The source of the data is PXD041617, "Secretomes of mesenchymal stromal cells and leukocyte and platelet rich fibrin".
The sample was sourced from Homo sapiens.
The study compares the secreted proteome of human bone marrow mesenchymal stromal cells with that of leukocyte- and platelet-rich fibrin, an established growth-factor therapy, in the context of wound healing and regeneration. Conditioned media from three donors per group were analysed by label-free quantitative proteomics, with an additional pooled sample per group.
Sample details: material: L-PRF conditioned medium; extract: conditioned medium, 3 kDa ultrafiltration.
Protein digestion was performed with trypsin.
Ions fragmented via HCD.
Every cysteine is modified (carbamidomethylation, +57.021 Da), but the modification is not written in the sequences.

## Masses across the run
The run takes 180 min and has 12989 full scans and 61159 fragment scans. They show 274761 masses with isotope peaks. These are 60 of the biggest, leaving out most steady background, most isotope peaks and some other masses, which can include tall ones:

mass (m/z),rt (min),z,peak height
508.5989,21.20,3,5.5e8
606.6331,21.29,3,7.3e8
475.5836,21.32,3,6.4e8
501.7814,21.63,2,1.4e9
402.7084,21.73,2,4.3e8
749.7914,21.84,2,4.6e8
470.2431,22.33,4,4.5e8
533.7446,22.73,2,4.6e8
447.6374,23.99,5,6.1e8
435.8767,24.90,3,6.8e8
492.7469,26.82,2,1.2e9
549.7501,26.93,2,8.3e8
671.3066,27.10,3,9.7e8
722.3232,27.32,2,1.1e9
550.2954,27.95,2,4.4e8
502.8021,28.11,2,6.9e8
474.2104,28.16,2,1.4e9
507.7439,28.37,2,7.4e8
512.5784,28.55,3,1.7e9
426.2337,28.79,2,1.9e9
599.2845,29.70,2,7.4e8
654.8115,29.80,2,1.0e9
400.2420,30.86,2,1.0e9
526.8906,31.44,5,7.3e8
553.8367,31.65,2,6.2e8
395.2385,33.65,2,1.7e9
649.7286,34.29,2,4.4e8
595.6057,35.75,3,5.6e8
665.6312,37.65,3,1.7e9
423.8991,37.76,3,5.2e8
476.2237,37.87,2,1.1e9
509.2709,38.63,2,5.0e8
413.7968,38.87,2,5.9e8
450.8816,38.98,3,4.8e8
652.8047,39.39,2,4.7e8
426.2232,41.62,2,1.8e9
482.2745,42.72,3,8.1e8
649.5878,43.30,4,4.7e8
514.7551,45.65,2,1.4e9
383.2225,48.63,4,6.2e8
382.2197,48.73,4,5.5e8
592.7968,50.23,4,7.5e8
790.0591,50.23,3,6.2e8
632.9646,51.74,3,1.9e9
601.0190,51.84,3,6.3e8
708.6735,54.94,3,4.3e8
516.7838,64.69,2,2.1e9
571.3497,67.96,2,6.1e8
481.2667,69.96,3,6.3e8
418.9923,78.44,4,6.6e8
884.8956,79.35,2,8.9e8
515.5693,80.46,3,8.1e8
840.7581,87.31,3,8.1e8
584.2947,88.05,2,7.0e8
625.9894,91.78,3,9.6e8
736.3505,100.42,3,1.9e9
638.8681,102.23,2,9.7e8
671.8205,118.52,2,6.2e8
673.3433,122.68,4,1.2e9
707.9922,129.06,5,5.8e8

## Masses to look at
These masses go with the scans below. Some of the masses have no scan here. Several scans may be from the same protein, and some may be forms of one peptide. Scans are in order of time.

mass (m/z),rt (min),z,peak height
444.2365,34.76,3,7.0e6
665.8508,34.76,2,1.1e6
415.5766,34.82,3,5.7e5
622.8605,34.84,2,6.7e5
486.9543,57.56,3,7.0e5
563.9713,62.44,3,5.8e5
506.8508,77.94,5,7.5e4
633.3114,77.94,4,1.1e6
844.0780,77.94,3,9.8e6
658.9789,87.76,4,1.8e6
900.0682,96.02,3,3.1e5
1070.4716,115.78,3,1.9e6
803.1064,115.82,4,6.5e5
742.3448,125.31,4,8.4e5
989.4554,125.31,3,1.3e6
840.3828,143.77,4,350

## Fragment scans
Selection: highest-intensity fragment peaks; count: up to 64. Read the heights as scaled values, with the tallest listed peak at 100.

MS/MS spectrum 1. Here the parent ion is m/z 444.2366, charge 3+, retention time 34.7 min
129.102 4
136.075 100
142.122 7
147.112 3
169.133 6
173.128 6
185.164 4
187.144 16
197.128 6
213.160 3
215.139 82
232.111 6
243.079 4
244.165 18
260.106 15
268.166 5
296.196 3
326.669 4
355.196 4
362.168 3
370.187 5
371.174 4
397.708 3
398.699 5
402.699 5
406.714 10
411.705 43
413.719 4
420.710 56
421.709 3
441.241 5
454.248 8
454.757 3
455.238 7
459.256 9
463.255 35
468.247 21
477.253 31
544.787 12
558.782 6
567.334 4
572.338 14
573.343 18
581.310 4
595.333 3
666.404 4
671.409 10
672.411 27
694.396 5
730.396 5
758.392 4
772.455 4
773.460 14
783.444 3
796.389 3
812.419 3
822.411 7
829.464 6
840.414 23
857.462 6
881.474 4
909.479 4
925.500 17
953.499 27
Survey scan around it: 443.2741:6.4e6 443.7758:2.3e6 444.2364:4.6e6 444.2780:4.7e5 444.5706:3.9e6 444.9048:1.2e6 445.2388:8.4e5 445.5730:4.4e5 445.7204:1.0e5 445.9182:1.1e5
Top hit: VCVHRSTIYPV, 0.99
From: von Willebrand factor (VWF, P04275)
Matched peaks: 136.075 -> imm Y; 197.128 -> y2-H2O; 215.139 -> y2; 232.111 -> a2; 260.106 -> b2; 326.669 -> b5++; 370.187 -> b6++; 411.705 -> b7-H2O++; 420.710 -> b7++; 468.247 -> b8-H2O++; 477.253 -> b8++; 558.782 -> b9++; 812.419 -> a7; 822.411 -> b7-H2O; 840.414 -> b7; 925.500 -> a8; 953.499 -> b8

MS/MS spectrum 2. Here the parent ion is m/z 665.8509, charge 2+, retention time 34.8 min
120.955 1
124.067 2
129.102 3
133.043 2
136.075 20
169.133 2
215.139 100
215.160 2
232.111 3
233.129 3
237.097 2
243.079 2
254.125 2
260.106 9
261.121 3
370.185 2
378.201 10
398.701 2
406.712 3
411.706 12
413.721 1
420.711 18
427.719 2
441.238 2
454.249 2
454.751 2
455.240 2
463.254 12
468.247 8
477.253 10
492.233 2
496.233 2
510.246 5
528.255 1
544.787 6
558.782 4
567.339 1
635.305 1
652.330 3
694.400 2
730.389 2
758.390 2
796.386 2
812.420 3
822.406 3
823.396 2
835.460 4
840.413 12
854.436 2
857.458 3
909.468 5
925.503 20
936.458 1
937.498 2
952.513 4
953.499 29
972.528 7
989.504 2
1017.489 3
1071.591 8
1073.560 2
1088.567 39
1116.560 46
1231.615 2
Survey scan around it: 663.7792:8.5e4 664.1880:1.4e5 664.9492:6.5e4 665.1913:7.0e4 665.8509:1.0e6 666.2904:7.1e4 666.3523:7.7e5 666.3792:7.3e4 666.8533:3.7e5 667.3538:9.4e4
Same neutral mass as scan 1, in a different charge state and at about the same time. Recurring here: scan 1's b2, b6++, b7, b7++, b8, b8++, b9++ and y2.
Top hit: VCVHRSTIYPV, 0.99
From: von Willebrand factor (VWF, P04275)
Matched peaks: 133.043 -> imm C(cam); 136.075 -> imm Y; 215.139 -> y2; 232.111 -> a2; 233.129 -> int. YP-CO; 260.106 -> b2; 261.121 -> int. YP; 370.185 -> b6++; 378.201 -> y3; 411.706 -> b7-H2O++; 420.711 -> b7++; 468.247 -> b8-H2O++; 477.253 -> b8++; 496.233 -> b4; 558.782 -> b9++; 635.305 -> b5-NH3; 652.330 -> b5; 812.420 -> a7; 822.406 -> b7-H2O; 835.460 -> y7; 840.413 -> b7; 925.503 -> a8; 953.499 -> b8; 972.528 -> y8; 1071.591 -> y9; 1088.567 -> a9; 1116.560 -> b9; 1231.615 -> y10

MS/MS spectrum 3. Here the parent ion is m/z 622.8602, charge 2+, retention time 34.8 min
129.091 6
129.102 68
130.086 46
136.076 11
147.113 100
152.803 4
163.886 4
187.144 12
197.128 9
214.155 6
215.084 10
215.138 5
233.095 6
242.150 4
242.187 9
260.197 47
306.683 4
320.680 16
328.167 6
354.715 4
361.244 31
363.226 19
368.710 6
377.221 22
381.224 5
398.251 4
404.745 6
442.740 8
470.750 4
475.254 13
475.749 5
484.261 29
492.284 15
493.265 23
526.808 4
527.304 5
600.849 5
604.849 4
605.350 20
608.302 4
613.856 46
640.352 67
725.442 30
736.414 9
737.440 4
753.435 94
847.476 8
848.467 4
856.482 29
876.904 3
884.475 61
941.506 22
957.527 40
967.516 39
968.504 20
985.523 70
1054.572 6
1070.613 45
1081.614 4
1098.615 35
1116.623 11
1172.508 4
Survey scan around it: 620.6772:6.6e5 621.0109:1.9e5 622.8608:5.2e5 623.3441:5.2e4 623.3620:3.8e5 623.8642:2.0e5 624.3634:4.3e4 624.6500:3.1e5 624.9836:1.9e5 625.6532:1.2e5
Top hit: QLRGGQIMTLK, 0.99
From: von Willebrand factor (VWF, P04275)
Matched peaks: 129.102 -> y1-H2O; 130.086 -> y1-NH3; 147.113 -> y1; 187.144 -> int. TL-CO; 197.128 -> int. TL-H2O; 214.155 -> a2; 215.084 -> int. MT-H2O; 215.138 -> int. TL; 233.095 -> int. MT; 242.150 -> b2; 242.187 -> y2-H2O; 260.197 -> y2; 320.680 -> b6++; 361.244 -> y3; 368.710 -> b7-NH3++; 377.221 -> b7++; 381.224 -> b3-NH3; 398.251 -> b3; 442.740 -> b8++; 475.254 -> y4-NH3; 484.261 -> b9-H2O++; 492.284 -> y4; 493.265 -> b9++; 613.856 -> prec-H2O++; 640.352 -> b6; 725.442 -> a7; 736.414 -> b7-NH3; 753.435 -> b7; 847.476 -> y8; 856.482 -> a8; 884.475 -> b8; 957.527 -> a9; 967.516 -> b9-H2O; 968.504 -> b9-NH3; 985.523 -> b9; 1070.613 -> a10; 1098.615 -> b10

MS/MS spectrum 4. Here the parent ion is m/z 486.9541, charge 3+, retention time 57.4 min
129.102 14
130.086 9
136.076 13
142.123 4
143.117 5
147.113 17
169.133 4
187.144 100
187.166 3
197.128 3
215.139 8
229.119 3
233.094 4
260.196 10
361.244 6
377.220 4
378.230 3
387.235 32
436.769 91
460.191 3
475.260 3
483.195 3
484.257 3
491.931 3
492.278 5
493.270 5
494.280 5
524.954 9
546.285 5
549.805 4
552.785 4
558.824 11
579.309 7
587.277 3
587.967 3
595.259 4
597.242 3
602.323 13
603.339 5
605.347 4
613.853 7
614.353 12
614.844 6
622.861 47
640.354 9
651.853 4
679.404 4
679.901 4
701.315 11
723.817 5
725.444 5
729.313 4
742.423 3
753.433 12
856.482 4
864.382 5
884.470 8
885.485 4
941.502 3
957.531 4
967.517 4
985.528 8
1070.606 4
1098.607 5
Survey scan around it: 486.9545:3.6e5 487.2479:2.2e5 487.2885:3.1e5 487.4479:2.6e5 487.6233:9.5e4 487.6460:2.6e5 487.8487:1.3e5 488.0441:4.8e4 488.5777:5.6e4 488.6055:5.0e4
Against scan 3, the neutral mass is about 214.13 Da heavier. Recurring here: that scan's y1, y2, y3 and y4. Shifted by that mass, divided by the ion's charge: scan 3's b8 to 1098.607 (b10 here), b8++ to 549.805 (b10++ here).
Top hit: TIQLRGGQIMTLK, 0.99
From: von Willebrand factor (VWF, P04275)
Matched peaks: 129.102 -> y1-H2O; 130.086 -> y1-NH3; 147.113 -> y1; 187.144 -> a2; 197.128 -> b2-H2O; 215.139 -> b2; 233.094 -> int. MT; 260.196 -> y2; 361.244 -> y3; 475.260 -> y4-NH3; 492.278 -> y4; 549.805 -> b10++; 558.824 -> y10++; 613.853 -> y11-H2O++; 614.353 -> y11-NH3++; 622.861 -> y11++; 679.404 -> y12++; 679.901 -> y12++ iso1; 1070.606 -> a10; 1098.607 -> b10

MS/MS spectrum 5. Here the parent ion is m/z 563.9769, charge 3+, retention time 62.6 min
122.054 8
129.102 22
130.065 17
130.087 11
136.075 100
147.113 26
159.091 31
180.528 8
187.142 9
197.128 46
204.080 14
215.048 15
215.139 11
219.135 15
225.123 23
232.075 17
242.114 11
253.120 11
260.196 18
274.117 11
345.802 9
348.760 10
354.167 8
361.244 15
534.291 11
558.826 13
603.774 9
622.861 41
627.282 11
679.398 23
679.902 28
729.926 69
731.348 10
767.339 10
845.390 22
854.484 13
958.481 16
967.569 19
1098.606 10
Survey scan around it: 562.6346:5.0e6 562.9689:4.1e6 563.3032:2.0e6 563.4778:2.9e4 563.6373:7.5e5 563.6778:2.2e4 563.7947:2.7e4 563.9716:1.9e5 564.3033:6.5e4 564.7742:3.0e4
Relative to scan 4, the neutral mass is about 231.07 Da heavier. Shared peaks include that scan's y1, y2, y3, y10++, y11++ and y12++.
Top hit: ACTIQLRGGQIMTLK, 0.99
From: von Willebrand factor (VWF, P04275)
Matched peaks: 129.102 -> y1-H2O; 130.087 -> y1-NH3; 147.113 -> y1; 204.080 -> a2; 232.075 -> b2; 260.196 -> y2; 361.244 -> y3; 558.826 -> y10++; 622.861 -> y11++; 679.398 -> y12++; 679.902 -> y12++ iso1; 729.926 -> y13++

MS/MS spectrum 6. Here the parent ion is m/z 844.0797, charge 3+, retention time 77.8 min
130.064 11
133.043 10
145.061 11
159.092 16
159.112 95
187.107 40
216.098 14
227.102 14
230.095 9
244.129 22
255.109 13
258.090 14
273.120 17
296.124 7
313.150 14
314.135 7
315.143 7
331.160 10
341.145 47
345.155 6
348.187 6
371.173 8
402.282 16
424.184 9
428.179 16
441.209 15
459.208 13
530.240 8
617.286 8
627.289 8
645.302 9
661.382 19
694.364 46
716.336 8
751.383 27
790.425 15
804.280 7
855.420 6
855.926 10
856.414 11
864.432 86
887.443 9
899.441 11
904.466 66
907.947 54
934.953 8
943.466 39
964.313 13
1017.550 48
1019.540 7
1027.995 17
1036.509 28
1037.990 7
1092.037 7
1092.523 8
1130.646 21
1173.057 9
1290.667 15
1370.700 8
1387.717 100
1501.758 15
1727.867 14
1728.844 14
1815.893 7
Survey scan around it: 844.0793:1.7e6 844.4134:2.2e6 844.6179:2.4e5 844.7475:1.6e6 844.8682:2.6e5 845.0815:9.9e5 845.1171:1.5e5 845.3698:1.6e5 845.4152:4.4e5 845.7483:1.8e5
Top hit: SVGSQWASPENPCLINECVRVK, 0.99
From: von Willebrand factor (VWF, P04275)
Matched peaks: 133.043 -> imm C(cam); 145.061 -> int. GS; 159.092 -> imm W; 159.112 -> a2; 187.107 -> b2; 216.098 -> int. SQ; 227.102 -> int. PE; 230.095 -> int. PC-CO; 244.129 -> b3; 255.109 -> int. GSQ-H2O; 258.090 -> int. PC; 273.120 -> int. GSQ; 296.124 -> int. SPE-H2O; 313.150 -> b4-H2O; 314.135 -> int. SPE; 315.143 -> int. QW; 331.160 -> b4; 341.145 -> int. PEN; 345.155 -> int. WAS; 371.173 -> int. PCL; 402.282 -> y3; 428.179 -> int. SPEN; 441.209 -> b5-H2O; 627.289 -> b6-H2O; 645.302 -> b6; 661.382 -> y5; 694.364 -> y11++; 716.336 -> b7; 751.383 -> y12++; 790.425 -> y6; 855.420 -> y14-H2O++; 855.926 -> y14-NH3++; 864.432 -> y14++; 887.443 -> y7-NH3; 899.441 -> y15-NH3++; 904.466 -> y7; 907.947 -> y15++; 934.953 -> y16-NH3++; 943.466 -> y16++; 1017.550 -> y8; 1027.995 -> y17-NH3++; 1036.509 -> y17++; 1290.667 -> y10; 1370.700 -> y11-NH3; 1387.717 -> y11; 1501.758 -> y12; 1727.867 -> y14

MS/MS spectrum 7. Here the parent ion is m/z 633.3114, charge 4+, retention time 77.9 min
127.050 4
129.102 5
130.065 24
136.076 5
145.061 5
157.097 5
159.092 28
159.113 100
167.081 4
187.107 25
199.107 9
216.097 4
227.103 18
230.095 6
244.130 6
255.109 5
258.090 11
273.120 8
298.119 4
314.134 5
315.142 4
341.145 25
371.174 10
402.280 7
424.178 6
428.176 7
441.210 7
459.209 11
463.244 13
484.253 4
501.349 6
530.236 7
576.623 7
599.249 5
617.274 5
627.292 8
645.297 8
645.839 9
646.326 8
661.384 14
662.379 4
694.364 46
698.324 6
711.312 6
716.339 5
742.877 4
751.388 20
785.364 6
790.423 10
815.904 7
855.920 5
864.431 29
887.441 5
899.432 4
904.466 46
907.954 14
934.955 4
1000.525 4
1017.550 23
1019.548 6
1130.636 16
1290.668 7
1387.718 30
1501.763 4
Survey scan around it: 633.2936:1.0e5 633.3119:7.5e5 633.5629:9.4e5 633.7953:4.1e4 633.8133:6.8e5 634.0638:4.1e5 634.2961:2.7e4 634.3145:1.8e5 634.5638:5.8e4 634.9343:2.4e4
Same neutral mass as scan 6, at another charge and at about the same time. The peaks in common include scan 6's y8, y10, y11, y11++, y12, y12++, y14++ and y15++.
Top hit: SVGSQWASPENPCLINECVRVK, 0.99
From: von Willebrand factor (VWF, P04275)
Matched peaks: 127.050 -> int. GS-H2O; 129.102 -> y1-H2O; 145.061 -> int. GS; 157.097 -> int. VG; 159.092 -> imm W; 159.113 -> a2; 187.107 -> b2; 199.107 -> int. PE-CO; 216.097 -> int. SQ; 227.103 -> int. PE; 230.095 -> int. PC-CO; 244.130 -> b3; 255.109 -> int. GSQ-H2O; 258.090 -> int. PC; 273.120 -> int. GSQ; 314.134 -> int. SPE; 341.145 -> int. PEN; 371.174 -> int. PCL; 402.280 -> y3; 428.176 -> int. SPEN; 441.210 -> b5-H2O; 463.244 -> y11+++; 501.349 -> y4; 576.623 -> y14+++; 627.292 -> b6-H2O; 645.297 -> b6; 645.839 -> y10++; 661.384 -> y5; 694.364 -> y11++; 698.324 -> b7-H2O; 711.312 -> int. PENPCL; 716.339 -> b7; 742.877 -> y12-NH3++; 751.388 -> y12++; 785.364 -> b8-H2O; 790.423 -> y6; 815.904 -> y13++; 855.920 -> y14-NH3++; 864.431 -> y14++; 887.441 -> y7-NH3; 899.432 -> y15-NH3++; 904.466 -> y7; 907.954 -> y15++; 934.955 -> y16-NH3++; 1000.525 -> y8-NH3; 1017.550 -> y8; 1130.636 -> y9; 1290.668 -> y10; 1387.718 -> y11; 1501.763 -> y12

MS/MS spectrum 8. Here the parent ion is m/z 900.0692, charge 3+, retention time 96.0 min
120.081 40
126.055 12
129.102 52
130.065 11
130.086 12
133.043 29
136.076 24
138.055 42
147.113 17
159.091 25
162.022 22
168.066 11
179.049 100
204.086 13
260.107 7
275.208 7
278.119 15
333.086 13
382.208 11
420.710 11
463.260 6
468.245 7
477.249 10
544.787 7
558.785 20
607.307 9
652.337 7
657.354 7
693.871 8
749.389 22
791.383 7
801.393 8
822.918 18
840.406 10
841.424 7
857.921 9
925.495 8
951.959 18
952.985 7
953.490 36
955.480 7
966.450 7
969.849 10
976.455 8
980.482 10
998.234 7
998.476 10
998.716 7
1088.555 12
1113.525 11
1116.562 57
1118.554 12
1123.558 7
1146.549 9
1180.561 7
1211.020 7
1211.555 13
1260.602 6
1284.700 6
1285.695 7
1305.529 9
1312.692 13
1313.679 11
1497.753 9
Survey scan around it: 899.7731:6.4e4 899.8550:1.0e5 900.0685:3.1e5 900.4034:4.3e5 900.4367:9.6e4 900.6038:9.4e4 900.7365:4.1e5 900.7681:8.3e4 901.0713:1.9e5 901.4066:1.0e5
Relative to scan 1, the neutral mass is about 1367.50 Da heavier. Shared peaks include that scan's b2, b7, b7++, b8, b8++ and b9++.
Top hit: VCVHRSTIYPVGQFWEEGCDVC, 0.99
From: von Willebrand factor (VWF, P04275)
Matched peaks: 120.081 -> imm F; 133.043 -> imm C(cam); 136.076 -> imm Y; 159.091 -> imm W; 179.049 -> y1; 260.107 -> b2; 278.119 -> y2; 333.086 -> int. GCD; 382.208 -> int. PVGQ; 420.710 -> b7++; 468.245 -> b8-H2O++; 477.249 -> b8++; 558.785 -> b9++; 607.307 -> b10++; 652.337 -> b5; 749.389 -> b13++; 822.918 -> b14++; 840.406 -> b7; 953.490 -> b8; 980.482 -> b16++; 1116.562 -> b9; 1211.020 -> b20++; 1211.555 -> y20-NH3++; 1312.692 -> b11; 1497.753 -> b13

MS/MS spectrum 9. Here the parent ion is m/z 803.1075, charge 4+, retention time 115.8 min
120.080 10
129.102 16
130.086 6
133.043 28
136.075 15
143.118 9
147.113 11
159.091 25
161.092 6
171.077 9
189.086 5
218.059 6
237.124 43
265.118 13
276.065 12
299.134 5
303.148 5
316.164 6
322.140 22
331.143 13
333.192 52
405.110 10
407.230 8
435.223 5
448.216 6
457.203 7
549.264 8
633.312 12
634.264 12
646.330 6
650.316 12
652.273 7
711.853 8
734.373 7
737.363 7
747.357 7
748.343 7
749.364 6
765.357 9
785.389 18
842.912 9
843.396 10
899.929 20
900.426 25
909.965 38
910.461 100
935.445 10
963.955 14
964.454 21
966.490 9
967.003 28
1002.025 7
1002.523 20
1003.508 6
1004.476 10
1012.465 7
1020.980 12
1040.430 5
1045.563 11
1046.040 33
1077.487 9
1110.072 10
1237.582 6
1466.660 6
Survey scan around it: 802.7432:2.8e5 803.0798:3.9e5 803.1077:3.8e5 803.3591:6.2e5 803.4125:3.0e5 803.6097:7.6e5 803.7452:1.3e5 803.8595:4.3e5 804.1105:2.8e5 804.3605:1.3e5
Top hit: TYGLCGICDENGANDFMLRDGTVTTDWK, 0.99
From: von Willebrand factor (VWF, P04275)
Matched peaks: 120.080 -> imm F; 129.102 -> y1-H2O; 130.086 -> y1-NH3; 133.043 -> imm C(cam); 136.075 -> imm Y; 147.113 -> y1; 159.091 -> imm W; 218.059 -> int. CG; 237.124 -> a2; 265.118 -> b2; 276.065 -> int. CD; 316.164 -> y2-NH3; 322.140 -> b3; 331.143 -> int. GLC; 333.192 -> y2; 405.110 -> int. CDE; 407.230 -> a4; 435.223 -> b4; 448.216 -> y3; 549.264 -> y4; 634.264 -> b6-H2O; 646.330 -> y11++; 650.316 -> y5; 652.273 -> b6; 711.853 -> y12++; 737.363 -> a7; 747.357 -> b7-H2O; 765.357 -> b7; 785.389 -> y13++; 842.912 -> y14++; 899.929 -> y15++; 900.426 -> y15++ iso1; 935.445 -> y16++; 963.955 -> y17++; 964.454 -> y17++ iso1; 1004.476 -> y9-H2O; 1012.465 -> y18-NH3++; 1020.980 -> y18++; 1040.430 -> b9

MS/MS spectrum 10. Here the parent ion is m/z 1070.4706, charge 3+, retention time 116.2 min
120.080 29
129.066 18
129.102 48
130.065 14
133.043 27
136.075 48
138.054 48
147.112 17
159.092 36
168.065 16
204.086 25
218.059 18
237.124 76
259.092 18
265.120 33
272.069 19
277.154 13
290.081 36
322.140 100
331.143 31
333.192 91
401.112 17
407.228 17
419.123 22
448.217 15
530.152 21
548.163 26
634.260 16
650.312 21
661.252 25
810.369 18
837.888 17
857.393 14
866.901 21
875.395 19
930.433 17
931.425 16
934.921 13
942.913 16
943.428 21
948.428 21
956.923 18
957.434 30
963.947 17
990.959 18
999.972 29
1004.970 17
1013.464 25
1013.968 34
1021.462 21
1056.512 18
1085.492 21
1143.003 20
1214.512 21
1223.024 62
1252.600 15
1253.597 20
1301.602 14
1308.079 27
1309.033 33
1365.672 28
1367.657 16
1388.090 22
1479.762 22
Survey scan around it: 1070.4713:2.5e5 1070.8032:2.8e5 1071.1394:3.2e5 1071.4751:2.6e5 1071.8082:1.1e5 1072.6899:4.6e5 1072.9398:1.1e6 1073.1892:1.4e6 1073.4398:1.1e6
The same neutral mass as scan 9, at another charge and at about the same time. The peaks in common include scan 9's b2, b3, y1, y2, y3, y5 and y17++.
Top hit: TYGLCGICDENGANDFMLRDGTVTTDWK, 0.90
From: von Willebrand factor (VWF, P04275)
Matched peaks: 120.080 -> imm F; 129.102 -> y1-H2O; 133.043 -> imm C(cam); 136.075 -> imm Y; 147.112 -> y1; 159.092 -> imm W; 237.124 -> a2; 265.120 -> b2; 322.140 -> b3; 331.143 -> int. GLC; 333.192 -> y2; 448.217 -> y3; 634.260 -> b6-H2O; 650.312 -> y5; 963.947 -> y17++; 1085.492 -> y19++; 1143.003 -> y20++; 1214.512 -> y21-NH3++; 1223.024 -> y21++; 1308.079 -> y23++; 1388.090 -> y24++

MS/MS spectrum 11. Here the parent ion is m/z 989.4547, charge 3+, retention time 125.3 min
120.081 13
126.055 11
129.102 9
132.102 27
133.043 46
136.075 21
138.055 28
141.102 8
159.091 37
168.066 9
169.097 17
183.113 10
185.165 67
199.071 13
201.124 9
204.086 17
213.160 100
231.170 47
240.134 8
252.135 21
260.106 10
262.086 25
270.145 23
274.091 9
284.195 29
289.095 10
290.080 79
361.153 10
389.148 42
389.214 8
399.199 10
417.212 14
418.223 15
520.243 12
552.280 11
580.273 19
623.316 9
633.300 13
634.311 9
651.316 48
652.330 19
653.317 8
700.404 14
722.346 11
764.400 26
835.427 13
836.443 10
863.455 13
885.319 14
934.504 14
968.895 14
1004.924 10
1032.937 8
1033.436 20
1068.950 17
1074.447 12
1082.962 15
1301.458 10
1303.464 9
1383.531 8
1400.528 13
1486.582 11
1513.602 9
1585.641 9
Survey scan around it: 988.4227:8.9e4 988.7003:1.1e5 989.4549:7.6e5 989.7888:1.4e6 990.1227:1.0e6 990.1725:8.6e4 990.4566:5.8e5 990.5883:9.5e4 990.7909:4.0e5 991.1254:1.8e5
Top hit: VLAPATFYAICQQDSCHQEQVCEVI, 0.90
From: von Willebrand factor (VWF, P04275)
Matched peaks: 120.081 -> imm F; 132.102 -> y1; 133.043 -> imm C(cam); 136.075 -> imm Y; 185.165 -> a2; 213.160 -> b2; 231.170 -> y2; 240.134 -> int. APA; 252.135 -> int. PAT-H2O; 270.145 -> int. PAT; 284.195 -> b3; 389.148 -> int. VCE; 417.212 -> int. PATF; 520.243 -> y4; 580.273 -> int. PATFY; 651.316 -> int. PATFYA; 700.404 -> b7; 863.455 -> b8; 934.504 -> b9; 1486.582 -> y12-NH3

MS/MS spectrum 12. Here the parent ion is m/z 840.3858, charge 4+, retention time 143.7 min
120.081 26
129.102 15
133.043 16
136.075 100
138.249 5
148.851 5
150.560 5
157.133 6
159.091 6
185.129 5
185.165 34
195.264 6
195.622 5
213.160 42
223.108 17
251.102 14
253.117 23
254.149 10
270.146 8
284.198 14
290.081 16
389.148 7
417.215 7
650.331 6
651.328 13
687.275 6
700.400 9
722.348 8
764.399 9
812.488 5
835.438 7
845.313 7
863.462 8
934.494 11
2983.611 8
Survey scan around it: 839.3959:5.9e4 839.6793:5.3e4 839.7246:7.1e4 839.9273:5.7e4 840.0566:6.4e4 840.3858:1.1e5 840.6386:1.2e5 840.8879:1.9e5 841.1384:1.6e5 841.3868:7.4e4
Compared with scan 11, this peptide measures about 392.17 Da heavier. Recurring here: that scan's b2, b3, b7, b8 and b9.
Top hit: VLAPATFYAICQQDSCHQEQVCEVIASYA, 0.60 / another sequence or form, 0.40
From: von Willebrand factor (VWF, P04275), if the peptide is right
Matched peaks: 120.081 -> imm F; 133.043 -> imm C(cam); 136.075 -> imm Y; 157.133 -> int. LA-CO; 185.129 -> int. LA; 185.165 -> a2; 213.160 -> b2; 223.108 -> int. SY-CO; 251.102 -> int. SY; 253.117 -> y2; 270.146 -> int. PAT; 284.198 -> b3; 290.081 -> int. CE; 389.148 -> int. VCE; 417.215 -> int. PATF; 700.400 -> b7; 863.462 -> b8; 934.494 -> b9

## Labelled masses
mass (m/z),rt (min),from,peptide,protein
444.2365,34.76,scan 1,VCVHRSTIYPV,VWF
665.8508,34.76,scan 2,VCVHRSTIYPV,VWF
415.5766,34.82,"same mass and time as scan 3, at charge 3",QLRGGQIMTLK,VWF
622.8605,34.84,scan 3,QLRGGQIMTLK,VWF
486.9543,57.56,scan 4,TIQLRGGQIMTLK,VWF
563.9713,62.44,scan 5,ACTIQLRGGQIMTLK,VWF
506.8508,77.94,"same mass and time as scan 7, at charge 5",SVGSQWASPENPCLINECVRVK,VWF
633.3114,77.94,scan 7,SVGSQWASPENPCLINECVRVK,VWF
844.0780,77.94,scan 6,SVGSQWASPENPCLINECVRVK,VWF
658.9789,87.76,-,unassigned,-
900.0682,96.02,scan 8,VCVHRSTIYPVGQFWEEGCDVC,VWF
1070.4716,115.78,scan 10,TYGLCGICDENGANDFMLRDGTVTTDWK,VWF
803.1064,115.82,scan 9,TYGLCGICDENGANDFMLRDGTVTTDWK,VWF
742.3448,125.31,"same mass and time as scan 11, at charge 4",VLAPATFYAICQQDSCHQEQVCEVI,VWF
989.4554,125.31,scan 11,VLAPATFYAICQQDSCHQEQVCEVI,VWF
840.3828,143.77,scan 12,VLAPATFYAICQQDSCHQEQVCEVIASYA (uncertain),"VWF, if the peptide is right"

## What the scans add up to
- Scans 1, 2, 3, 4, 5, 6, 7, 8, 9, 10 and 11: 8 peptides of von Willebrand factor (VWF, P04275). These scans cover residues 2081-2108, 2153-2177, 2430-2451, 2516-2537 and 2648-2662 of its 2813 residues. Scan 12 may belong here too.